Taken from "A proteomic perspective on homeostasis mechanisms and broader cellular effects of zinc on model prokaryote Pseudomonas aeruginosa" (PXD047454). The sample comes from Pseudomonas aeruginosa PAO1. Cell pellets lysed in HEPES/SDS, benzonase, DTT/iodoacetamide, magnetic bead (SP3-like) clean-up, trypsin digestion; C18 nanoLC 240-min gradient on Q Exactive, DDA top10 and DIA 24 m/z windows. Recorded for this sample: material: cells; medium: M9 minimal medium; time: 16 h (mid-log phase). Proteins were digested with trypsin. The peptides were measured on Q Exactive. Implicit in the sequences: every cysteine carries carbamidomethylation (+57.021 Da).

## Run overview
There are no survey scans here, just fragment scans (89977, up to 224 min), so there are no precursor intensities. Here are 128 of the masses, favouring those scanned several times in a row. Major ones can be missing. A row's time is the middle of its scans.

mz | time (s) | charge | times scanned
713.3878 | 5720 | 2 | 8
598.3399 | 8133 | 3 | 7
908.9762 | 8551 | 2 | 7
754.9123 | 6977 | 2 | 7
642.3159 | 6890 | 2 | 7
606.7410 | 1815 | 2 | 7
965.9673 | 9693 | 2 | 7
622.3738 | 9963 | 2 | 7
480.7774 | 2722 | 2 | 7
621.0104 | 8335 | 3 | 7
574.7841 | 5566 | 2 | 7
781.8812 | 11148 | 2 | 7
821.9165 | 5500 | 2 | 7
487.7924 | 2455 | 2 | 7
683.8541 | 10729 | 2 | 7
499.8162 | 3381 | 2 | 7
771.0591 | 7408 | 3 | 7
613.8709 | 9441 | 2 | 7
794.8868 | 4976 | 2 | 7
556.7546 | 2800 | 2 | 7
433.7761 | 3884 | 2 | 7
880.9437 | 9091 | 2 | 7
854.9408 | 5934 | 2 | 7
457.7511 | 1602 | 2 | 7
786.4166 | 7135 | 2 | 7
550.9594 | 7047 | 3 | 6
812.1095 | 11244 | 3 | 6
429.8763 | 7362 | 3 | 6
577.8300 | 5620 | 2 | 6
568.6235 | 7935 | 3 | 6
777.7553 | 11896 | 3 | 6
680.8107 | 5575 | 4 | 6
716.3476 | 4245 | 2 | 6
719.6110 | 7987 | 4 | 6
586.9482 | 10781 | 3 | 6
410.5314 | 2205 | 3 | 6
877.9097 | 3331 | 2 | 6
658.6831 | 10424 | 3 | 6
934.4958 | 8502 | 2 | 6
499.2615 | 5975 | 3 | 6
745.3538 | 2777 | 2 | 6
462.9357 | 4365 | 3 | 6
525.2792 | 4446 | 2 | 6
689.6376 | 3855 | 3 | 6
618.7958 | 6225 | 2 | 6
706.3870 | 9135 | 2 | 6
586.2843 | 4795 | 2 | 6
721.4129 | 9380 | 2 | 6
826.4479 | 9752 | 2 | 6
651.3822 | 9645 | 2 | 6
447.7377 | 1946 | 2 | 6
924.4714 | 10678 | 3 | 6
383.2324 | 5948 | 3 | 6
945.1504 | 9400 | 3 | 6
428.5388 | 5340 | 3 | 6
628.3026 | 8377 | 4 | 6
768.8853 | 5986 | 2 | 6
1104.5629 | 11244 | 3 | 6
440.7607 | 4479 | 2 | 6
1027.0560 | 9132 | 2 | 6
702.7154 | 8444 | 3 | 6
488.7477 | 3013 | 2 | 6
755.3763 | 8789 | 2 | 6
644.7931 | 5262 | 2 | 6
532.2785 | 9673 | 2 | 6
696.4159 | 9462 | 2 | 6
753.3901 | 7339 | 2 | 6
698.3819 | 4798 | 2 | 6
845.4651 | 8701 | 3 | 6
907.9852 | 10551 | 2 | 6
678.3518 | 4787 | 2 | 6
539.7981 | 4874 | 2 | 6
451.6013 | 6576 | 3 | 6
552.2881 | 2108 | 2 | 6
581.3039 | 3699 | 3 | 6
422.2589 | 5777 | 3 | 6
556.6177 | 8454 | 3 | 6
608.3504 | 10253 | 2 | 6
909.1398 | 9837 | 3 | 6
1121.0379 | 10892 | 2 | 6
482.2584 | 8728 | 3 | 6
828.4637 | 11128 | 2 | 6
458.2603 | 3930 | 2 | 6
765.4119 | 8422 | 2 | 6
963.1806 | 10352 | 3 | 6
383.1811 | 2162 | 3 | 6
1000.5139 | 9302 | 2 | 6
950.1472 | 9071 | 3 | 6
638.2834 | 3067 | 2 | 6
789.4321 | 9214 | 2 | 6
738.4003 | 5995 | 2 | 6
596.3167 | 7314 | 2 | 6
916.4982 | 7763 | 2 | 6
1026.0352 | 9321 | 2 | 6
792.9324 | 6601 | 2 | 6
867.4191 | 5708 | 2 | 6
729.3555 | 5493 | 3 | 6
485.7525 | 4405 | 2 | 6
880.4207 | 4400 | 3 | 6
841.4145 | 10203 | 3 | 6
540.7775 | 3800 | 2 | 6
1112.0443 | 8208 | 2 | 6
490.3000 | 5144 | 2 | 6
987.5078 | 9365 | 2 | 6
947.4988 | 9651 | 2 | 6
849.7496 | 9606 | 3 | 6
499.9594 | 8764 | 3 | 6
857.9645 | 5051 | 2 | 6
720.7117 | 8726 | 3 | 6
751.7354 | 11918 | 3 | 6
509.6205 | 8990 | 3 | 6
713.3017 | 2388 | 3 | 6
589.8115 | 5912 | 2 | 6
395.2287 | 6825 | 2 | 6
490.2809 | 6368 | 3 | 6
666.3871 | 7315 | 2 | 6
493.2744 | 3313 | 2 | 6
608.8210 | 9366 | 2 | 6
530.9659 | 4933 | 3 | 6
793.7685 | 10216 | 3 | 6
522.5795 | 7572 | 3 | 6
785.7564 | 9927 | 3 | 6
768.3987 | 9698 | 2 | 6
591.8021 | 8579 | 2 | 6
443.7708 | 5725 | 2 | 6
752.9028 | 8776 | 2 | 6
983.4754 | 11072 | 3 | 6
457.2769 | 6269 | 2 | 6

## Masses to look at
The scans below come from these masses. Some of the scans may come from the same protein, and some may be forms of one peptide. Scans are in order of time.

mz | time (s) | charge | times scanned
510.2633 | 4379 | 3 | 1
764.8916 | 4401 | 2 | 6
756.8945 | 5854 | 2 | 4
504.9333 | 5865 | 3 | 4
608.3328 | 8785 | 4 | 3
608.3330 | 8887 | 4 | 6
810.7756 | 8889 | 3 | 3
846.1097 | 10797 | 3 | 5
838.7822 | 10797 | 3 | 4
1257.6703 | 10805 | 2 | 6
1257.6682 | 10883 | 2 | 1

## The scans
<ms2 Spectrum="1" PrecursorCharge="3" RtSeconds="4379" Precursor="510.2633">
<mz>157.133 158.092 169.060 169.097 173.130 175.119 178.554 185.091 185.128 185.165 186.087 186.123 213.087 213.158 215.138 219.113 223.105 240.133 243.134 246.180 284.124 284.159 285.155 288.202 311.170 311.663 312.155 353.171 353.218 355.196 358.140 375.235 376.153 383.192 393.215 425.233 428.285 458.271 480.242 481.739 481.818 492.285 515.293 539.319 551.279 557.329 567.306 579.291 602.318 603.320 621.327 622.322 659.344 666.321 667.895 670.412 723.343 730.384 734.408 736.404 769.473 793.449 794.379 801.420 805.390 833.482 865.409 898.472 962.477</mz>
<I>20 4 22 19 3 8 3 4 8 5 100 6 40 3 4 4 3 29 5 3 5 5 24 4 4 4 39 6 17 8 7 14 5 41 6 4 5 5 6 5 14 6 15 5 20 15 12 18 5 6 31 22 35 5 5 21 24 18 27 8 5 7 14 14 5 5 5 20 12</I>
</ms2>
Peak identities: 175.12 is y(1) +R, 288.20 is y(2) +L, 375.24 is y(3) +S, 579.29 is y(5) +GM(+15.99), 666.32 is y(6) +S, 723.34 is y(7) +G, 794.38 is y(8) +A, 865.41 is y(9) +A, 962.48 is y(10) +P, 481.74 is y(10)²⁺, 185.13 is b(2) +LA, 567.31 is b(6), 158.09 is y(1)-NH3, 458.27 is y(4)-CH4SO, 515.29 is y(5)-CH4SO, 659.34 is y(7)-CH4SO, 353.17 is y(7)-H2O²⁺, 730.38 is y(8)-CH4SO, 801.42 is y(9)-CH4SO, 898.47 is y(10)-CH4SO, 157.13 is a(2), 539.32 is a(6)
Sequence: LAPDVAPAAGSGM(+15.99)SLR
Posterior probability: 99%
Alternatives: -
From: Probable ATP-binding component of ABC transporter (PA3187, Q9HZ51)

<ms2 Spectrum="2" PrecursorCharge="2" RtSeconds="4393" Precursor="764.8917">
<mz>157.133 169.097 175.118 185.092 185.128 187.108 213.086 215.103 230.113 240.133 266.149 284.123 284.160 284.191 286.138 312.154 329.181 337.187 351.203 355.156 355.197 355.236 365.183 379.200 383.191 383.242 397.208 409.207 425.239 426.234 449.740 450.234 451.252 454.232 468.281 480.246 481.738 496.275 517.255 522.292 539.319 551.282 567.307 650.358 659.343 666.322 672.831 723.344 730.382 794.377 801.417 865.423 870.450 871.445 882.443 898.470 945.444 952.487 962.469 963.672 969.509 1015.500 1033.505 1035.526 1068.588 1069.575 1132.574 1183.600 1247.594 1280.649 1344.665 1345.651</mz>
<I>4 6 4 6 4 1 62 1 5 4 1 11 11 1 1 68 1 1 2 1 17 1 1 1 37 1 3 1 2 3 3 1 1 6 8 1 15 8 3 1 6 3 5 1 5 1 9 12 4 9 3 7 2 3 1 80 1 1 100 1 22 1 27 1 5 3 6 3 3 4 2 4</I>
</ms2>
Same neutral mass as scan 1, at another charge and at about the same time. Shared peaks include scan 1's b(6), y(1), y(6), y(7), y(8), y(9), y(10) and y(10)²⁺.
Peak identities: 175.12 is y(1) +R, 666.32 is y(6), 723.34 is y(7) +G, 794.38 is y(8) +A, 865.42 is y(9) +A, 962.47 is y(10) +P, 481.74 is y(10)²⁺, 1033.51 is y(11) +A, 517.26 is y(11)²⁺, 1132.57 is y(12) +V, 1247.59 is y(13) +D, 1344.67 is y(14) +P, 672.83 is y(14)²⁺, 185.13 is b(2) +LA, 397.21 is b(4) +PD, 496.28 is b(5) +V, 567.31 is b(6) +A, 659.34 is y(7)-CH4SO, 730.38 is y(8)-CH4SO, 801.42 is y(9)-CH4SO, 898.47 is y(10)-CH4SO, 945.44 is y(10)-NH3, 449.74 is y(10)-CH4SO²⁺, 969.51 is y(11)-CH4SO, 1015.50 is y(11)-H2O, 1183.60 is y(13)-CH4SO, 1280.65 is y(14)-CH4SO, 379.20 is b(4)-H2O, 157.13 is a(2), 468.28 is a(5), 539.32 is a(6), 240.13 is internal-APA, 284.12 is internal-APD, 286.14 is internal-DVA, 312.15 is internal-PDV, 383.19 is internal-APDV, 480.25 is internal-PDVAP, 551.28 is internal-PDVAPA
Sequence: LAPDVAPAAGSGM(+15.99)SLR
Posterior probability: 99%
Alternatives: -
From: Probable ATP-binding component of ABC transporter (PA3187, Q9HZ51)

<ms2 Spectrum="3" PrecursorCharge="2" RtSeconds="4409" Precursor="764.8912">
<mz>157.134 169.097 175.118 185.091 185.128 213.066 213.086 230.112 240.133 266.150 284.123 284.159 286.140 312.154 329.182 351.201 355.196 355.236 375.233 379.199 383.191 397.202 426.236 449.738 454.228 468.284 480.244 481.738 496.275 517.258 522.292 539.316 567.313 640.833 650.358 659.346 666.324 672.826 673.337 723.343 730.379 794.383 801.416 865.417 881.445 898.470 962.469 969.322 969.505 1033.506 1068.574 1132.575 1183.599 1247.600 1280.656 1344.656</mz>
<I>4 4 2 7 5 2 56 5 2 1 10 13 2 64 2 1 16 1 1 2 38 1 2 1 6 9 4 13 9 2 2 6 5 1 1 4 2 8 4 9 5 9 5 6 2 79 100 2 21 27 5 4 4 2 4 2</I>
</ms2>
Same neutral mass as scan 1, at another charge. Recurring here: scan 1's y(1), y(3), y(6), y(7), y(8), y(9), y(10) and y(10)²⁺.
Peak identities: 175.12 is y(1) +R, 375.23 is y(3) +SL, 666.32 is y(6) +SGM(+15.99), 723.34 is y(7) +G, 794.38 is y(8) +A, 865.42 is y(9) +A, 962.47 is y(10) +P, 481.74 is y(10)²⁺, 1033.51 is y(11) +A, 517.26 is y(11)²⁺, 1132.58 is y(12) +V, 1247.60 is y(13) +D, 1344.66 is y(14) +P, 672.83 is y(14)²⁺, 185.13 is b(2) +LA, 496.28 is b(5) +PDV, 567.31 is b(6) +A, 659.35 is y(7)-CH4SO, 730.38 is y(8)-CH4SO, 801.42 is y(9)-CH4SO, 898.47 is y(10)-CH4SO, 449.74 is y(10)-CH4SO²⁺, 969.51 is y(11)-CH4SO, 1068.57 is y(12)-CH4SO, 1183.60 is y(13)-CH4SO, 1280.66 is y(14)-CH4SO, 640.83 is y(14)-CH4SO²⁺, 379.20 is b(4)-H2O, 157.13 is a(2), 468.28 is a(5), 539.32 is a(6), 240.13 is internal-APA, 284.12 is internal-APD, 286.14 is internal-DVA, 312.15 is internal-PDV, 383.19 is internal-APDV, 480.24 is internal-PDVAP
Sequence: LAPDVAPAAGSGM(+15.99)SLR
Posterior probability: 99%
Alternatives: -
From: Probable ATP-binding component of ABC transporter (PA3187, Q9HZ51)

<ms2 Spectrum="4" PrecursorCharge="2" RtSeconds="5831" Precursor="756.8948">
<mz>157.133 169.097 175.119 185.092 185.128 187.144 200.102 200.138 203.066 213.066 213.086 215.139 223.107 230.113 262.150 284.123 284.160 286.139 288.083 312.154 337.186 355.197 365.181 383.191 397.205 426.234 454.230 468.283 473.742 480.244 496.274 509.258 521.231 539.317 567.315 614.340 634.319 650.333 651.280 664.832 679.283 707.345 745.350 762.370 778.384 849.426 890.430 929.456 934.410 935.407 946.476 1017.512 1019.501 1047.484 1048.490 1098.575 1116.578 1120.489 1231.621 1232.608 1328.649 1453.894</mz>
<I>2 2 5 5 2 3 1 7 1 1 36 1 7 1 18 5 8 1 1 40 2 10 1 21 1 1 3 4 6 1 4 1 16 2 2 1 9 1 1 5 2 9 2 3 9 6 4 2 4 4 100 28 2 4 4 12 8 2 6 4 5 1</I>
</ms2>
Relative to scan 3, this peptide measures about 15.99 Da lighter. Shared peaks include that scan's b(2), b(5), b(6) and y(1). Moved by the same mass: scan 3's y(6) to 650.33, y(7) to 707.35, y(8) to 778.38, y(9) to 849.43, y(10) to 946.48.
Peak identities: 175.12 is y(1) +R, 650.33 is y(6), 707.35 is y(7) +G, 778.38 is y(8) +A, 849.43 is y(9) +A, 946.48 is y(10) +P, 473.74 is y(10)²⁺, 1017.51 is y(11) +A, 509.26 is y(11)²⁺, 1116.58 is y(12) +V, 1231.62 is y(13) +D, 1328.65 is y(14) +P, 664.83 is y(14)²⁺, 185.13 is b(2) +LA, 397.21 is b(4) +PD, 496.27 is b(5) +V, 567.32 is b(6) +A, 929.46 is y(10)-NH3, 1098.58 is y(12)-H2O, 157.13 is a(2), 468.28 is a(5), 539.32 is a(6), 169.10 is internal-AP, 185.09 is internal-PD-CO, 200.10 is internal-AAG, 213.09 is internal-PD, 284.12 is internal-APD, 286.14 is internal-DVA, 312.15 is internal-PDV, 383.19 is internal-APDV, 480.24 is internal-PDVAP
Sequence: LAPDVAPAAGSGMSLR
Posterior probability: 98%
Alternatives: -
From: Probable ATP-binding component of ABC transporter (PA3187, Q9HZ51)
Probably mixed in: SYYQHPSAIVDDGAQIGSDSR, 3+, precursor 756.02. Ions: 262.15 is y(2), 521.23 is y(5), 634.32 is y(6), 679.28 is b(5), 762.37 is y(7), 890.43 is y(9), 1047.48 is b(9), 1120.49 is y(11)

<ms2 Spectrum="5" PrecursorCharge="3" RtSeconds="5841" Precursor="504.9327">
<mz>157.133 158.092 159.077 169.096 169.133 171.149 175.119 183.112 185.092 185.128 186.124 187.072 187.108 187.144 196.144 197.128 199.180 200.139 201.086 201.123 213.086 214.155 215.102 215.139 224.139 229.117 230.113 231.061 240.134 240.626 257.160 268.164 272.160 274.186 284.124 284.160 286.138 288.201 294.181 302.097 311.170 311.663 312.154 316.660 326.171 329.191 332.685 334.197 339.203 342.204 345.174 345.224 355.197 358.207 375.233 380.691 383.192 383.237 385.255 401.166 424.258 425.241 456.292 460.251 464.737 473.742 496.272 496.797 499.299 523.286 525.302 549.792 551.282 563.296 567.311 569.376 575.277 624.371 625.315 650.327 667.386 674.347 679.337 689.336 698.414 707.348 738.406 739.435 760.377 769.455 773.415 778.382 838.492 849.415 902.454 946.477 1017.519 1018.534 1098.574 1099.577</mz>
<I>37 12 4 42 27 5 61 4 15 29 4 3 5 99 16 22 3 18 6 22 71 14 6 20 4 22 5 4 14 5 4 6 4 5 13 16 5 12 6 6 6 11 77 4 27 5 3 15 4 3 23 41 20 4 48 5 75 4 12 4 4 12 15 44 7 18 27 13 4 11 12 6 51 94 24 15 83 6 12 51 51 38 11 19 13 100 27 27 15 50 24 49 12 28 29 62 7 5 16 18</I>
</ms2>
The same neutral mass as scan 4, at another charge and at about the same time. Recurring here: that scan's y(1), y(6), y(7), y(8), y(9), y(10), y(10)²⁺ and y(11).
Peak identities: 175.12 is y(1) +R, 288.20 is y(2) +L, 375.23 is y(3) +S, 563.30 is y(5) +GM, 650.33 is y(6) +S, 707.35 is y(7) +G, 778.38 is y(8) +A, 849.42 is y(9) +A, 946.48 is y(10) +P, 473.74 is y(10)²⁺, 1017.52 is y(11) +A, 185.13 is b(2) +LA, 496.27 is b(5) +PDV, 567.31 is b(6) +A, 158.09 is y(1)-NH3, 358.21 is y(3)-NH3, 316.66 is y(6)-H2O²⁺, 689.34 is y(7)-H2O, 345.17 is y(7)-H2O²⁺, 760.38 is y(8)-H2O, 380.69 is y(8)-H2O²⁺, 464.74 is y(10)-H2O²⁺, 1098.57 is y(12)-H2O, 549.79 is y(12)-H2O²⁺, 157.13 is a(2), 240.13 is internal-APA, 268.16 is internal-VAP, 284.12 is internal-APD, 286.14 is internal-DVA, 311.17 is internal-APAA, 312.15 is internal-PDV, 339.20 is internal-VAPA, 383.19 is internal-APDV, 551.28 is internal-PDVAPA, 1099.58 is y(12)-H2O+i
Sequence: LAPDVAPAAGSGMSLR
Posterior probability: 99%
Alternatives: -
From: Probable ATP-binding component of ABC transporter (PA3187, Q9HZ51)
Probably mixed in: TIAKPVEVVDDAVR, 3+, precursor 504.62. Ions: 215.14 is b(2), 274.19 is y(2), 345.22 is y(3), 460.25 is y(4), 575.28 is y(5), 674.35 is y(6), 739.44 is b(7), 773.42 is y(7), 902.45 is y(8)

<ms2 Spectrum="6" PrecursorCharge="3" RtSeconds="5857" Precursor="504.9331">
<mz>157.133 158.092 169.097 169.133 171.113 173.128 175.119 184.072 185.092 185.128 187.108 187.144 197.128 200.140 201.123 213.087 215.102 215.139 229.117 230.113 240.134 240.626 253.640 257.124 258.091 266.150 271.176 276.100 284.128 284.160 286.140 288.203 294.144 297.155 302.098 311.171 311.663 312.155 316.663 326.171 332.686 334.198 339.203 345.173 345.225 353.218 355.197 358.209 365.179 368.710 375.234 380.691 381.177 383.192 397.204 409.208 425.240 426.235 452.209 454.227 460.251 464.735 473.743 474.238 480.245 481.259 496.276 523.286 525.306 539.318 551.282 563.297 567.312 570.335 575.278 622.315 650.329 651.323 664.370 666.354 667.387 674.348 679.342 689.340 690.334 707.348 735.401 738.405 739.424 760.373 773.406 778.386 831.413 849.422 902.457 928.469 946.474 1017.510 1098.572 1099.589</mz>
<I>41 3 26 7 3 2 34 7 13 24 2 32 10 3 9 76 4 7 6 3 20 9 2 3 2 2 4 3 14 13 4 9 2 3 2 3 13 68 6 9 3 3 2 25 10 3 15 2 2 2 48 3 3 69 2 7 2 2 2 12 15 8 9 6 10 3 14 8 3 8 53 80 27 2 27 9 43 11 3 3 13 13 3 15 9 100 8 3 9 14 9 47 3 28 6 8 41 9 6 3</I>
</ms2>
Same precursor as scan 5 and at about the same time. Recurring here: scan 5's y(5), y(6), y(7), y(8), y(9), y(10), y(10)²⁺ and y(11).
Peak identities: 175.12 is y(1) +R, 288.20 is y(2) +L, 375.23 is y(3) +S, 253.64 is y(4)²⁺ +M, 563.30 is y(5) +G, 650.33 is y(6) +S, 707.35 is y(7) +G, 778.39 is y(8) +A, 849.42 is y(9) +A, 946.47 is y(10) +P, 473.74 is y(10)²⁺, 1017.51 is y(11) +A, 185.13 is b(2) +LA, 397.20 is b(4) +PD, 496.28 is b(5) +V, 567.31 is b(6) +A, 664.37 is b(7) +P, 735.40 is b(8) +A, 158.09 is y(1)-NH3, 271.18 is y(2)-NH3, 358.21 is y(3)-NH3, 316.66 is y(6)-H2O²⁺, 689.34 is y(7)-H2O, 345.17 is y(7)-H2O²⁺, 760.37 is y(8)-H2O, 380.69 is y(8)-H2O²⁺, 831.41 is y(9)-H2O, 928.47 is y(10)-H2O, 464.74 is y(10)-H2O²⁺, 1098.57 is y(12)-H2O, 157.13 is a(2), 539.32 is a(6), 169.10 is internal-AP, 171.11 is internal-VA, 173.13 is internal-SL-CO, 185.09 is internal-PD-CO, 187.11 is internal-DV-CO, 201.12 is internal-SL, 213.09 is internal-PD, 215.10 is internal-DV, 240.13 is internal-APA, 258.09 is internal-SGM-H2O, 276.10 is internal-SGM, 286.14 is internal-DVA, 297.16 is internal-PAAG, 311.17 is internal-APAA, 312.16 is internal-PDV, 339.20 is internal-VAPA, 383.19 is internal-APDV, 480.25 is internal-PDVAP, 551.28 is internal-PDVAPA
Sequence: LAPDVAPAAGSGMSLR
Posterior probability: 99%
Alternatives: -
From: Probable ATP-binding component of ABC transporter (PA3187, Q9HZ51)
Probably mixed in: TIAKPVEVVDDAVR, 3+, precursor 504.62. Ions: 215.14 is b(2), 345.23 is y(3), 460.25 is y(4), 575.28 is y(5), 674.35 is y(6), 902.46 is y(8)

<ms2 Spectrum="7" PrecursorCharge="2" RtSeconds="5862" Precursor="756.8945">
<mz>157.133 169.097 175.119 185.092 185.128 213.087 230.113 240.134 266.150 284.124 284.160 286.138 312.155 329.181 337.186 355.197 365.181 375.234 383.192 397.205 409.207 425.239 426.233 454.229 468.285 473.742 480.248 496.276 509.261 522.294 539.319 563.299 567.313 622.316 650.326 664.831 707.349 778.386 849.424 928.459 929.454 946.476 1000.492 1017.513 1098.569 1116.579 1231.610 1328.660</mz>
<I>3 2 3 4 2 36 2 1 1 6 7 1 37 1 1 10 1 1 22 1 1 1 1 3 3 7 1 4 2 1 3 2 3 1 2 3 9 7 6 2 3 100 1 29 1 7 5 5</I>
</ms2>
Same precursor as scan 4. Recurring here: that scan's y(10), y(10)²⁺, y(11), y(11)²⁺, y(12), y(13), y(14) and y(14)²⁺.
Peak identities: 175.12 is y(1) +R, 375.23 is y(3) +SL, 563.30 is y(5) +GM, 650.33 is y(6) +S, 707.35 is y(7) +G, 778.39 is y(8) +A, 849.42 is y(9) +A, 946.48 is y(10) +P, 473.74 is y(10)²⁺, 1017.51 is y(11) +A, 509.26 is y(11)²⁺, 1116.58 is y(12) +V, 1231.61 is y(13) +D, 1328.66 is y(14) +P, 664.83 is y(14)²⁺, 185.13 is b(2) +LA, 397.21 is b(4) +PD, 496.28 is b(5) +V, 567.31 is b(6) +A, 928.46 is y(10)-H2O, 929.45 is y(10)-NH3, 1000.49 is y(11)-NH3, 1098.57 is y(12)-H2O, 157.13 is a(2), 539.32 is a(6), 169.10 is internal-AP, 185.09 is internal-PD-CO, 213.09 is internal-PD, 240.13 is internal-APA, 284.12 is internal-APD, 286.14 is internal-DVA, 312.16 is internal-PDV, 383.19 is internal-APDV, 480.25 is internal-PDVAP
Sequence: LAPDVAPAAGSGMSLR
Posterior probability: 99%
Alternatives: -
From: Probable ATP-binding component of ABC transporter (PA3187, Q9HZ51)

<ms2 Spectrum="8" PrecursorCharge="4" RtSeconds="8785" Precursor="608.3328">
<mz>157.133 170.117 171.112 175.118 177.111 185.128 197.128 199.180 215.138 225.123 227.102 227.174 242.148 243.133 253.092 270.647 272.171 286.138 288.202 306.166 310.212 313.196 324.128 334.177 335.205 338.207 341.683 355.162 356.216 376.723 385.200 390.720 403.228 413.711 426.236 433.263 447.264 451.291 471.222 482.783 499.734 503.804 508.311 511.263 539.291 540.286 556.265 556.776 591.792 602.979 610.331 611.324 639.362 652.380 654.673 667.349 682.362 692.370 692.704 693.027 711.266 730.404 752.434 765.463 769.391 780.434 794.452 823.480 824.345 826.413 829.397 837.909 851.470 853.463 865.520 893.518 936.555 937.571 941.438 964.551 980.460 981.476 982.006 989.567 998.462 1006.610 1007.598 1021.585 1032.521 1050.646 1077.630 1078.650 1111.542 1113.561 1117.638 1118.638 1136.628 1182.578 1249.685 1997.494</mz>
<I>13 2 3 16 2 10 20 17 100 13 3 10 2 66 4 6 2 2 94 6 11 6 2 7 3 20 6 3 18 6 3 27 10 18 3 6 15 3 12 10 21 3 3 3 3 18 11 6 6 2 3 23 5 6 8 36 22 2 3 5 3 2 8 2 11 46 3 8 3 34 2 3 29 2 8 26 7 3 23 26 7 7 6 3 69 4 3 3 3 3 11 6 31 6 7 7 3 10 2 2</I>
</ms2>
Peak identities: 175.12 is y(1) +R, 288.20 is y(2) +L, 403.23 is y(3) +D, 540.29 is y(4) +H, 270.65 is y(4)²⁺, 611.32 is y(5) +A, 306.17 is y(5)²⁺, 682.36 is y(6) +A, 341.68 is y(6)²⁺, 769.39 is y(7) +S, 385.20 is y(7)²⁺, 826.41 is y(8) +G, 413.71 is y(8)²⁺, 941.44 is y(9) +D, 471.22 is y(9)²⁺, 998.46 is y(10) +G, 499.73 is y(10)²⁺, 1111.54 is y(11) +L, 1182.58 is y(12) +A, 591.79 is y(12)²⁺, 654.67 is y(19)³⁺, 692.37 is y(20)³⁺ +L, 243.13 is b(2) +EL, 356.22 is b(3) +I, 980.46 is y(10)-H2O, 225.12 is b(2)-H2O, 338.21 is b(3)-H2O, 451.29 is b(4)-H2O, 508.31 is b(5)-H2O, 989.57 is b(9)-H2O, 1117.64 is b(10)-H2O, 215.14 is a(2), 157.13 is internal-IA-CO, 171.11 is internal-LG, 185.13 is internal-IA, 199.18 is internal-LI-CO, 227.10 is internal-PE, 227.17 is internal-LI, 242.15 is internal-QI, 253.09 is internal-HD, 286.14 is internal-LGD, 313.20 is internal-GVR, 324.13 is internal-AHD, 355.16 is internal-PEQ, 511.26 is internal-RPEQ, 692.70 is y(20)³⁺+i, 1118.64 is b(10)-H2O+i
Sequence: ELILGVRPEQIALGDGSAAHDLR
Posterior probability: 99%
Alternatives: -
From: Probable ATP-binding component of ABC transporter (PA3187, Q9HZ51)

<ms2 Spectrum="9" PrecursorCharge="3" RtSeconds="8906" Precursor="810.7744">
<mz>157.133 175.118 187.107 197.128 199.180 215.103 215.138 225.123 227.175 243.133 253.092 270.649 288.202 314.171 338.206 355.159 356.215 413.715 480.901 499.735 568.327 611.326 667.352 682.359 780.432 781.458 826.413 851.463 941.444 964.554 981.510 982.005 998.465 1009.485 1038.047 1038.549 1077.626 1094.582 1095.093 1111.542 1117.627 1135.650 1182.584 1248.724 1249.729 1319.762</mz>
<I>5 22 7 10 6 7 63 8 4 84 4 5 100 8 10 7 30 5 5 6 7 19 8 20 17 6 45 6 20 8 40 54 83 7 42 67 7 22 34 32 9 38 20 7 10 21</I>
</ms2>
The same neutral mass as scan 8, at another charge, but 2 min later. Shared peaks include scan 8's y(6), y(8), y(8)²⁺, y(9), y(10), y(10)²⁺, y(11) and y(12).
Peak identities: 175.12 is y(1) +R, 288.20 is y(2) +L, 270.65 is y(4)²⁺ +HD, 611.33 is y(5) +A, 682.36 is y(6) +A, 826.41 is y(8) +GS, 413.72 is y(8)²⁺, 941.44 is y(9) +D, 998.47 is y(10) +G, 499.74 is y(10)²⁺, 1111.54 is y(11) +L, 1182.58 is y(12) +A, 981.51 is y(19)²⁺, 1038.05 is y(20)²⁺ +L, 1094.58 is y(21)²⁺ +I, 243.13 is b(2) +EL, 356.22 is b(3) +I, 1135.65 is b(10), 568.33 is b(10)²⁺, 1248.72 is b(11) +I, 1319.76 is b(12) +A, 225.12 is b(2)-H2O, 338.21 is b(3)-H2O, 1117.63 is b(10)-H2O, 215.14 is a(2), 199.18 is internal-LI-CO, 227.18 is internal-LI, 253.09 is internal-HD, 355.16 is internal-PEQ, 982.01 is y(19)²⁺+i, 1038.55 is y(20)²⁺+i, 1095.09 is y(21)²⁺+i, 1249.73 is b(11)+i
Sequence: ELILGVRPEQIALGDGSAAHDLR
Posterior probability: 99%
Alternatives: -
From: Probable ATP-binding component of ABC transporter (PA3187, Q9HZ51)

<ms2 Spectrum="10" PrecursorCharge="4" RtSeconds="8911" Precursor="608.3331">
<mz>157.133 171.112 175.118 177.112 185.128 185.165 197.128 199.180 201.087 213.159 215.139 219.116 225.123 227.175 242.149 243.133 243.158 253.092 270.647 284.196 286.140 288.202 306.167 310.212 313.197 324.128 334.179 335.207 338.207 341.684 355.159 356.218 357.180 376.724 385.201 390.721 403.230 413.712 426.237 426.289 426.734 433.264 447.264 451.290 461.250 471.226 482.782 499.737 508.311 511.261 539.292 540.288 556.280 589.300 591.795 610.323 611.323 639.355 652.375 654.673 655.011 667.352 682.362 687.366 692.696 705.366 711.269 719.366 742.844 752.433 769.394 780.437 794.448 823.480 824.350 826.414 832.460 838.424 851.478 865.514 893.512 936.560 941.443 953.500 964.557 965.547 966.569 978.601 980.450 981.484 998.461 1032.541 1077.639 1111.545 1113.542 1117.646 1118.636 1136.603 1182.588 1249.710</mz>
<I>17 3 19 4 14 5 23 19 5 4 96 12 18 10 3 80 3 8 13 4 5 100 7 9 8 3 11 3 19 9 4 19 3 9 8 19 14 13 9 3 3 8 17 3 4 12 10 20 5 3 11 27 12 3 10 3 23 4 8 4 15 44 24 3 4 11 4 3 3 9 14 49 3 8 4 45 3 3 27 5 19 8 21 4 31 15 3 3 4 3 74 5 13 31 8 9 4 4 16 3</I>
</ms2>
Same precursor as scan 8, but 2 min later. Recurring here: that scan's y(9), y(9)²⁺, y(10), y(10)²⁺, y(11), y(12), y(12)²⁺ and y(19)³⁺.
Peak identities: 175.12 is y(1) +R, 288.20 is y(2) +L, 403.23 is y(3) +D, 540.29 is y(4) +H, 270.65 is y(4)²⁺, 611.32 is y(5) +A, 306.17 is y(5)²⁺, 682.36 is y(6) +A, 341.68 is y(6)²⁺, 769.39 is y(7) +S, 385.20 is y(7)²⁺, 826.41 is y(8) +G, 413.71 is y(8)²⁺, 941.44 is y(9) +D, 471.23 is y(9)²⁺, 998.46 is y(10) +G, 499.74 is y(10)²⁺, 1111.55 is y(11) +L, 556.28 is y(11)²⁺, 1182.59 is y(12) +A, 591.80 is y(12)²⁺, 654.67 is y(19)³⁺, 243.13 is b(2) +EL, 356.22 is b(3) +I, 980.45 is y(10)-H2O, 225.12 is b(2)-H2O, 338.21 is b(3)-H2O, 451.29 is b(4)-H2O, 508.31 is b(5)-H2O, 1117.65 is b(10)-H2O, 215.14 is a(2), 157.13 is internal-IA-CO, 171.11 is internal-LG, 185.13 is internal-IA, 199.18 is internal-LI-CO, 227.18 is internal-LI, 242.15 is internal-QI, 253.09 is internal-HD, 284.20 is internal-ILG, 286.14 is internal-LGD, 313.20 is internal-GVR, 324.13 is internal-AHD, 355.16 is internal-PEQ, 511.26 is internal-RPEQ
Sequence: ELILGVRPEQIALGDGSAAHDLR
Posterior probability: 99%
Alternatives: -
From: Probable ATP-binding component of ABC transporter (PA3187, Q9HZ51)

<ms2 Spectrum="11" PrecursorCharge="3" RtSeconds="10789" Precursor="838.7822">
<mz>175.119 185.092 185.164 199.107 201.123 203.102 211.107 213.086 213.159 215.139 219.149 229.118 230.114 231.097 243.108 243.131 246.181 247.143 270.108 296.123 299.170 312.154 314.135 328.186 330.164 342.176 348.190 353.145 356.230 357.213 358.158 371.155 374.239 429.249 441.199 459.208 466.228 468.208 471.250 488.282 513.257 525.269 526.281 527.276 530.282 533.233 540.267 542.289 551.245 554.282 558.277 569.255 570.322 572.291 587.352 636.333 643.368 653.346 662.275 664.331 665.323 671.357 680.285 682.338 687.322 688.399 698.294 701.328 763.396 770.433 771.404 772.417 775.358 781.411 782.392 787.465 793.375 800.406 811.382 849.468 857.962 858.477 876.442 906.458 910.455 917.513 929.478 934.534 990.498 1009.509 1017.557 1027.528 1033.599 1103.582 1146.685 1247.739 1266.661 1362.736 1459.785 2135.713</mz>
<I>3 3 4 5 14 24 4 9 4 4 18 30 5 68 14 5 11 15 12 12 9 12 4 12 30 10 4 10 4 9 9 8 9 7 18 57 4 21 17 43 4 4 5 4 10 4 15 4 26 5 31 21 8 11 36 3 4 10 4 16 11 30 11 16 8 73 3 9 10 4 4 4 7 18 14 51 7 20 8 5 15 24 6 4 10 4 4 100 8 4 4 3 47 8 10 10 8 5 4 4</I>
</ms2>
Peak identities: 246.18 is y(2) +VK, 374.24 is y(3) +Q, 488.28 is y(4) +N, 587.35 is y(5) +V, 688.40 is y(6) +T, 787.47 is y(7) +V, 934.53 is y(8) +F, 1033.60 is y(9) +V, 1146.69 is y(10) +L, 1247.74 is y(11) +T, 857.96 is y(16)²⁺, 231.10 is b(2) +TE, 330.16 is b(3) +V, 459.21 is b(4) +E, 558.28 is b(5) +V, 671.36 is b(6) +L, 800.41 is b(7) +E, 356.23 is y(3)-H2O, 357.21 is y(3)-NH3, 471.25 is y(4)-NH3, 570.32 is y(5)-NH3, 770.43 is y(7)-NH3, 917.51 is y(8)-NH3, 849.47 is y(16)-NH3²⁺, 213.09 is b(2)-H2O, 312.15 is b(3)-H2O, 441.20 is b(4)-H2O, 540.27 is b(5)-H2O, 653.35 is b(6)-H2O, 782.39 is b(7)-H2O, 203.10 is a(2), 530.28 is a(5), 643.37 is a(6), 185.16 is internal-VL-CO, 199.11 is internal-PT, 201.12 is internal-VT, 211.11 is internal-EV-H2O, 213.16 is internal-VL, 215.14 is internal-TL, 219.15 is internal-VF-CO, 229.12 is internal-EV, 243.11 is internal-NQ, 243.13 is internal-LE, 247.14 is internal-VF, 270.11 is internal-GPD, 296.12 is internal-PDT-H2O, 314.14 is internal-PDT, 328.19 is internal-VEV, 342.18 is internal-VNQ, 348.19 is internal-FVT, 358.16 is internal-EVE, 371.16 is internal-TGPD, 468.21 is internal-PTGPD, 569.26 is internal-PTGPDT
Sequence: TEVEVLEPTGPDTLVFVTVNQVK
Posterior probability: 99%
Alternatives: -
From: Probable ATP-binding component of ABC transporter (PA3187, Q9HZ51)

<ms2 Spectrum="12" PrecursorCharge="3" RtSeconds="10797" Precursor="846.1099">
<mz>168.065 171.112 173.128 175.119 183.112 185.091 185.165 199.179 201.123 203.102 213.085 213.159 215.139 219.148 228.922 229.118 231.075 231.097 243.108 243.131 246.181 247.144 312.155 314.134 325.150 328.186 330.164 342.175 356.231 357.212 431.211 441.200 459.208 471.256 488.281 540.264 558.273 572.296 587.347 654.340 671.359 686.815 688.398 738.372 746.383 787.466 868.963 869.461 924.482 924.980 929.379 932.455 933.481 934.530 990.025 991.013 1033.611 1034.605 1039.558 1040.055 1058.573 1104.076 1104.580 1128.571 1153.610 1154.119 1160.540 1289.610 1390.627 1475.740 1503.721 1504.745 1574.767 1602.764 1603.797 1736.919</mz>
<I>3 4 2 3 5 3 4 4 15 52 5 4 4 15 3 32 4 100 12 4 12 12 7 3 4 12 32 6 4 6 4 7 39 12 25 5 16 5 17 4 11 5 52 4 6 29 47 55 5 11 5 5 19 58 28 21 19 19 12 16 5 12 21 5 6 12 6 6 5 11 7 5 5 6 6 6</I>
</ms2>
Against scan 11, this peptide measures about 21.98 Da heavier. Shared peaks include scan 11's b(6), y(2), y(4), y(5), y(6), y(7), y(8) and y(9). Shifted by that mass, divided by the ion's charge: that scan's y(16)²⁺ to 868.96.
Peak identities: 246.18 is y(2) +VK, 488.28 is y(4) +NQ, 587.35 is y(5) +V, 688.40 is y(6) +T, 787.47 is y(7) +V, 934.53 is y(8) +F, 1033.61 is y(9) +V, 1736.92 is y(16), 868.96 is y(16)²⁺, 933.48 is y(17)²⁺ +E, 990.03 is y(18)²⁺ +L, 1039.56 is y(19)²⁺ +V, 1104.08 is y(20)²⁺ +E, 1153.61 is y(21)²⁺ +V, 231.10 is b(2) +TE, 330.16 is b(3) +V, 459.21 is b(4) +E, 558.27 is b(5) +V, 671.36 is b(6) +L, 1390.63 is b(13), 1503.72 is b(14) +L, 1602.76 is b(15) +V, 356.23 is y(3)-H2O, 357.21 is y(3)-NH3, 471.26 is y(4)-NH3, 924.48 is y(17)-H2O²⁺, 924.98 is y(17)-NH3²⁺, 213.09 is b(2)-H2O, 312.16 is b(3)-H2O, 441.20 is b(4)-H2O, 540.26 is b(5)-H2O, 203.10 is a(2), 431.21 is a(4), 173.13 is internal-VT-CO, 183.11 is internal-VT-H2O, 185.17 is internal-VL-CO, 201.12 is internal-VT, 213.16 is internal-VL, 215.14 is internal-TL, 219.15 is internal-VF-CO, 229.12 is internal-EV, 243.11 is internal-NQ, 243.13 is internal-LE, 247.14 is internal-VF, 328.19 is internal-VEV, 342.18 is internal-VNQ, 869.46 is y(16)²⁺+i, 1034.61 is y(9)+i, 1040.06 is y(19)²⁺+i, 1104.58 is y(20)²⁺+i, 1154.12 is y(21)²⁺+i
Sequence: TEVEVLEPTGPDTLVFVTVNQVK, carrying a sodium ion in place of a proton (+21.982 Da) at an undetermined site
Posterior probability: 90%
Alternatives: -
From: Probable ATP-binding component of ABC transporter (PA3187, Q9HZ51)

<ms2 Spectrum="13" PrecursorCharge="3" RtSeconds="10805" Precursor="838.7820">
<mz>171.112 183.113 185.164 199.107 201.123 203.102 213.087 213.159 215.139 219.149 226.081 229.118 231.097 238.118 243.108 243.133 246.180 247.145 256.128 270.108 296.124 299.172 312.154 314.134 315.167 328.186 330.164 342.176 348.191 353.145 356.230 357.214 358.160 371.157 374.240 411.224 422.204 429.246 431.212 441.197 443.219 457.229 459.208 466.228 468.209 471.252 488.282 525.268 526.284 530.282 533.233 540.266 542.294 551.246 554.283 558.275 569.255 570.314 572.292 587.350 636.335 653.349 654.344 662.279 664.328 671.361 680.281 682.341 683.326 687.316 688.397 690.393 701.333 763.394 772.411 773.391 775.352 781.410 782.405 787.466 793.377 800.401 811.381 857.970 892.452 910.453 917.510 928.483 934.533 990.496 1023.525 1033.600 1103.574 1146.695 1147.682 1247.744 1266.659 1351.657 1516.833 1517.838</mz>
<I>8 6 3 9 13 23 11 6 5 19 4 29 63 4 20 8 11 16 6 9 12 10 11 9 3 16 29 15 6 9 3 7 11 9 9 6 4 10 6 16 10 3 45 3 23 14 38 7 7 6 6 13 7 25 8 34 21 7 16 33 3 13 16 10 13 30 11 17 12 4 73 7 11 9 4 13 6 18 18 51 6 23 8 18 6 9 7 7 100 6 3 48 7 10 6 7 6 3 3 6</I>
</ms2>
Same precursor as scan 11 and at about the same time. Shared peaks include scan 11's y(5), y(6), y(7), y(8), y(9), y(10), y(11) and y(16)²⁺.
Peak identities: 246.18 is y(2) +VK, 374.24 is y(3) +Q, 488.28 is y(4) +N, 587.35 is y(5) +V, 688.40 is y(6) +T, 787.47 is y(7) +V, 934.53 is y(8) +F, 1033.60 is y(9) +V, 1146.70 is y(10) +L, 1247.74 is y(11) +T, 1516.83 is y(14) +GPD, 857.97 is y(16)²⁺ +PT, 231.10 is b(2) +TE, 330.16 is b(3) +V, 459.21 is b(4) +E, 558.28 is b(5) +V, 671.36 is b(6) +L, 800.40 is b(7) +E, 356.23 is y(3)-H2O, 357.21 is y(3)-NH3, 471.25 is y(4)-NH3, 917.51 is y(8)-NH3, 213.09 is b(2)-H2O, 312.15 is b(3)-H2O, 441.20 is b(4)-H2O, 540.27 is b(5)-H2O, 653.35 is b(6)-H2O, 203.10 is a(2), 431.21 is a(4), 530.28 is a(5), 772.41 is a(7), 171.11 is internal-PT-CO, 183.11 is internal-VT-H2O, 185.16 is internal-VL-CO, 199.11 is internal-PT, 201.12 is internal-VT, 213.16 is internal-VL, 215.14 is internal-TL, 219.15 is internal-VF-CO, 229.12 is internal-EV, 238.12 is internal-PTG-H2O, 243.11 is internal-NQ, 243.13 is internal-LE, 247.15 is internal-VF, 256.13 is internal-PTG, 270.11 is internal-GPD, 296.12 is internal-PDT-H2O, 314.13 is internal-PDT, 315.17 is internal-TVN, 328.19 is internal-VEV, 342.18 is internal-VNQ, 348.19 is internal-FVT, 358.16 is internal-EVE, 371.16 is internal-TGPD, 457.23 is internal-EVEV, 468.21 is internal-PTGPD, 526.28 is internal-PDTLV, 569.26 is internal-PTGPDT, 1517.84 is y(14)+i
Sequence: TEVEVLEPTGPDTLVFVTVNQVK
Posterior probability: 99%
Alternatives: -
From: Probable ATP-binding component of ABC transporter (PA3187, Q9HZ51)

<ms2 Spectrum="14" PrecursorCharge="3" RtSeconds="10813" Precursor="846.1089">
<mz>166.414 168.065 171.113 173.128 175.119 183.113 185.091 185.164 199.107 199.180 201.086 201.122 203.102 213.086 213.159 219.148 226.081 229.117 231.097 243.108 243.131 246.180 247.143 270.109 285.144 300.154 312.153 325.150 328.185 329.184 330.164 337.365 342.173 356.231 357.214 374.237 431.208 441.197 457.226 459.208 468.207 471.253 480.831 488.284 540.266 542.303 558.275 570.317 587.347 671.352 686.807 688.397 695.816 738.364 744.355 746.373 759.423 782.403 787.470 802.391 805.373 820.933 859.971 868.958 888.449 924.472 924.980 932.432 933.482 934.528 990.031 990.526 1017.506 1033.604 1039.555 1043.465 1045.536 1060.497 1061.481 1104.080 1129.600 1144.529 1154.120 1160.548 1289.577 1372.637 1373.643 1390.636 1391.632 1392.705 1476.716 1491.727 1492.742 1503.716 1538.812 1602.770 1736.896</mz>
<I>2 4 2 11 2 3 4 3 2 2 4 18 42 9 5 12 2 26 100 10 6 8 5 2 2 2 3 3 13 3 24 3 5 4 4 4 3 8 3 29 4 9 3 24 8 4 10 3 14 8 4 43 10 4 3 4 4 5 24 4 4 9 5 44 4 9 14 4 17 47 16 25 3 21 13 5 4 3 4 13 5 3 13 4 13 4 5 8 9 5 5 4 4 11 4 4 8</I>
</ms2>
The same precursor as scan 12 and at about the same time. Shared peaks include that scan's y(8), y(9), y(16), y(16)²⁺, y(17)²⁺, y(18)²⁺, y(19)²⁺ and y(20)²⁺.
Peak identities: 246.18 is y(2) +VK, 374.24 is y(3) +Q, 488.28 is y(4) +N, 587.35 is y(5) +V, 688.40 is y(6) +T, 787.47 is y(7) +V, 934.53 is y(8) +F, 1033.60 is y(9) +V, 1538.81 is y(14), 1736.90 is y(16) +PT, 868.96 is y(16)²⁺, 933.48 is y(17)²⁺ +E, 990.03 is y(18)²⁺ +L, 1039.56 is y(19)²⁺ +V, 1104.08 is y(20)²⁺ +E, 231.10 is b(2) +TE, 330.16 is b(3) +V, 459.21 is b(4) +E, 558.28 is b(5) +V, 671.35 is b(6) +L, 1289.58 is b(12), 1390.64 is b(13) +T, 1503.72 is b(14) +L, 1602.77 is b(15) +V, 356.23 is y(3)-H2O, 357.21 is y(3)-NH3, 471.25 is y(4)-NH3, 570.32 is y(5)-NH3, 859.97 is y(16)-H2O²⁺, 924.47 is y(17)-H2O²⁺, 924.98 is y(17)-NH3²⁺, 213.09 is b(2)-H2O, 312.15 is b(3)-H2O, 441.20 is b(4)-H2O, 540.27 is b(5)-H2O, 782.40 is b(7)-H2O, 1372.64 is b(13)-H2O, 203.10 is a(2), 171.11 is internal-PT-CO, 173.13 is internal-VT-CO, 183.11 is internal-VT-H2O, 185.16 is internal-VL-CO, 199.11 is internal-PT, 201.12 is internal-VT, 213.16 is internal-VL, 219.15 is internal-VF-CO, 229.12 is internal-EV, 243.11 is internal-NQ, 243.13 is internal-LE, 247.14 is internal-VF, 328.19 is internal-VEV, 457.23 is internal-EVEV, 990.53 is y(18)²⁺+i, 1373.64 is b(13)-H2O+i, 1391.63 is b(13)+i
Sequence: TEVEVLEPTGPDTLVFVTVNQVK plus a sodium ion in place of a proton (+21.982 Da), site not determined
Posterior probability: 90%
Alternatives: -
From: Probable ATP-binding component of ABC transporter (PA3187, Q9HZ51)

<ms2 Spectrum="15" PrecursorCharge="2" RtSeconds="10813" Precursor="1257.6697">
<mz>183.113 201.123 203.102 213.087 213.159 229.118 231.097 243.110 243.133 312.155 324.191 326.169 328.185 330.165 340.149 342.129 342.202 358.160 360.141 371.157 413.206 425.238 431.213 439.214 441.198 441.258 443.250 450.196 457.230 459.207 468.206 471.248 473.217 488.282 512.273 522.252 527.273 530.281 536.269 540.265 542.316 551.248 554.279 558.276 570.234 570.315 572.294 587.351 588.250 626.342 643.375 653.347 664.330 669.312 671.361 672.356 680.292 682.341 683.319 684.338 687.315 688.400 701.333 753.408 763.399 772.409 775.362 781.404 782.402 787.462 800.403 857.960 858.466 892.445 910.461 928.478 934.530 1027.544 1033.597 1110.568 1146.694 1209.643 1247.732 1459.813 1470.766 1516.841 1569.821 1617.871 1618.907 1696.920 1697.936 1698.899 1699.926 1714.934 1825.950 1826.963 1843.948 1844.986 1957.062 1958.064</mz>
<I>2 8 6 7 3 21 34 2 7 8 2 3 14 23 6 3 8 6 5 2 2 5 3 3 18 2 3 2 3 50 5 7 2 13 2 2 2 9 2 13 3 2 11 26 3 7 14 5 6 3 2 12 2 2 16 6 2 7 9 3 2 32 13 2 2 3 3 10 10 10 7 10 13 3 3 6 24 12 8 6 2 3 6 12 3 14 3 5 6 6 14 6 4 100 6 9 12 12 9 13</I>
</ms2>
Same neutral mass as scan 11, in a different charge state and at about the same time. The peaks in common include that scan's y(5), y(6), y(7), y(8), y(9), y(10), y(11) and y(16)²⁺.
Peak identities: 488.28 is y(4), 587.35 is y(5) +V, 688.40 is y(6) +T, 787.46 is y(7) +V, 934.53 is y(8) +F, 1033.60 is y(9) +V, 1146.69 is y(10) +L, 1247.73 is y(11) +T, 1459.81 is y(13) +PD, 1516.84 is y(14) +G, 1617.87 is y(15) +T, 1714.93 is y(16) +P, 857.96 is y(16)²⁺, 1957.06 is y(18) +LE, 231.10 is b(2) +TE, 330.17 is b(3) +V, 459.21 is b(4) +E, 558.28 is b(5) +V, 671.36 is b(6) +L, 800.40 is b(7) +E, 471.25 is y(4)-NH3, 570.32 is y(5)-NH3, 1696.92 is y(16)-H2O, 1825.95 is y(17)-H2O, 213.09 is b(2)-H2O, 312.16 is b(3)-H2O, 441.20 is b(4)-H2O, 540.27 is b(5)-H2O, 653.35 is b(6)-H2O, 782.40 is b(7)-H2O, 203.10 is a(2), 431.21 is a(4), 530.28 is a(5), 772.41 is a(7), 183.11 is internal-VT-H2O, 201.12 is internal-VT, 213.16 is internal-VL, 229.12 is internal-EV, 243.11 is internal-NQ, 243.13 is internal-LE, 324.19 is internal-EVL-H2O, 328.19 is internal-VEV, 340.15 is internal-EVE-H2O, 342.20 is internal-EVL, 358.16 is internal-EVE, 371.16 is internal-TGPD, 457.23 is internal-EVEV, 468.21 is internal-PTGPD, 858.47 is y(16)²⁺+i, 1826.96 is y(17)-H2O+i, 1958.06 is y(18)+i
Sequence: TEVEVLEPTGPDTLVFVTVNQVK
Posterior probability: 99%
Alternatives: -
From: Probable ATP-binding component of ABC transporter (PA3187, Q9HZ51)

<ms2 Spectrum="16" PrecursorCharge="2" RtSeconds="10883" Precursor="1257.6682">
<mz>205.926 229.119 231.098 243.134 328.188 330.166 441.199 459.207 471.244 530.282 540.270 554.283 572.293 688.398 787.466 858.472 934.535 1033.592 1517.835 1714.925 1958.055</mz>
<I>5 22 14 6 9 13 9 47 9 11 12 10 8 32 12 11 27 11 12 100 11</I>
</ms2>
Same neutral mass as scan 13, in a different charge state. Recurring here: scan 13's b(2), b(3), b(4), y(6), y(7) and y(8).
Peak identities: 688.40 is y(6), 787.47 is y(7) +V, 934.54 is y(8) +F, 1714.93 is y(16), 231.10 is b(2) +TE, 330.17 is b(3) +V, 459.21 is b(4) +E, 441.20 is b(4)-H2O, 540.27 is b(5)-H2O, 229.12 is internal-EV, 243.13 is internal-LE, 328.19 is internal-VEV, 471.24 is internal-EVLE
Sequence: TEVEVLEPTGPDTLVFVTVNQVK
Posterior probability: 90%
Alternatives: -
From: Probable ATP-binding component of ABC transporter (PA3187, Q9HZ51)

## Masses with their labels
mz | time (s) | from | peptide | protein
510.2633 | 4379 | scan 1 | LAPDVAPAAGSGM(+15.99)SLR | Probable ATP-binding component of ABC transporter (Q9HZ51)
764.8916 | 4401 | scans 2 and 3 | LAPDVAPAAGSGM(+15.99)SLR | Probable ATP-binding component of ABC transporter (Q9HZ51)
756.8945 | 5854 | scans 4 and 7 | LAPDVAPAAGSGMSLR | Probable ATP-binding component of ABC transporter (Q9HZ51)
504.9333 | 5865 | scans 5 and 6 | LAPDVAPAAGSGMSLR | Probable ATP-binding component of ABC transporter (Q9HZ51)
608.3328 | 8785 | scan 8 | ELILGVRPEQIALGDGSAAHDLR | Probable ATP-binding component of ABC transporter (Q9HZ51)
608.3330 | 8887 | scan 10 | ELILGVRPEQIALGDGSAAHDLR | Probable ATP-binding component of ABC transporter (Q9HZ51)
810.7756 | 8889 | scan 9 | ELILGVRPEQIALGDGSAAHDLR | Probable ATP-binding component of ABC transporter (Q9HZ51)
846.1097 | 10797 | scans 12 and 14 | TEVEVLEPTGPDTLVFVTVNQVK and a sodium ion in place of a proton (+21.982 Da), position not fixed by the fragments | Probable ATP-binding component of ABC transporter (Q9HZ51)
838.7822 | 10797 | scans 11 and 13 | TEVEVLEPTGPDTLVFVTVNQVK | Probable ATP-binding component of ABC transporter (Q9HZ51)
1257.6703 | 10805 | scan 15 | TEVEVLEPTGPDTLVFVTVNQVK | Probable ATP-binding component of ABC transporter (Q9HZ51)
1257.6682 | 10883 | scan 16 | TEVEVLEPTGPDTLVFVTVNQVK | Probable ATP-binding component of ABC transporter (Q9HZ51)

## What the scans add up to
- Scans 1, 2, 3, 4, 5, 6, 7, 8, 9, 10, 11, 12, 13, 14, 15 and 16: 3 peptides of Probable ATP-binding component of ABC transporter (PA3187, Q9HZ51). These scans cover residues 281-326 and 331-346 of its 386 residues.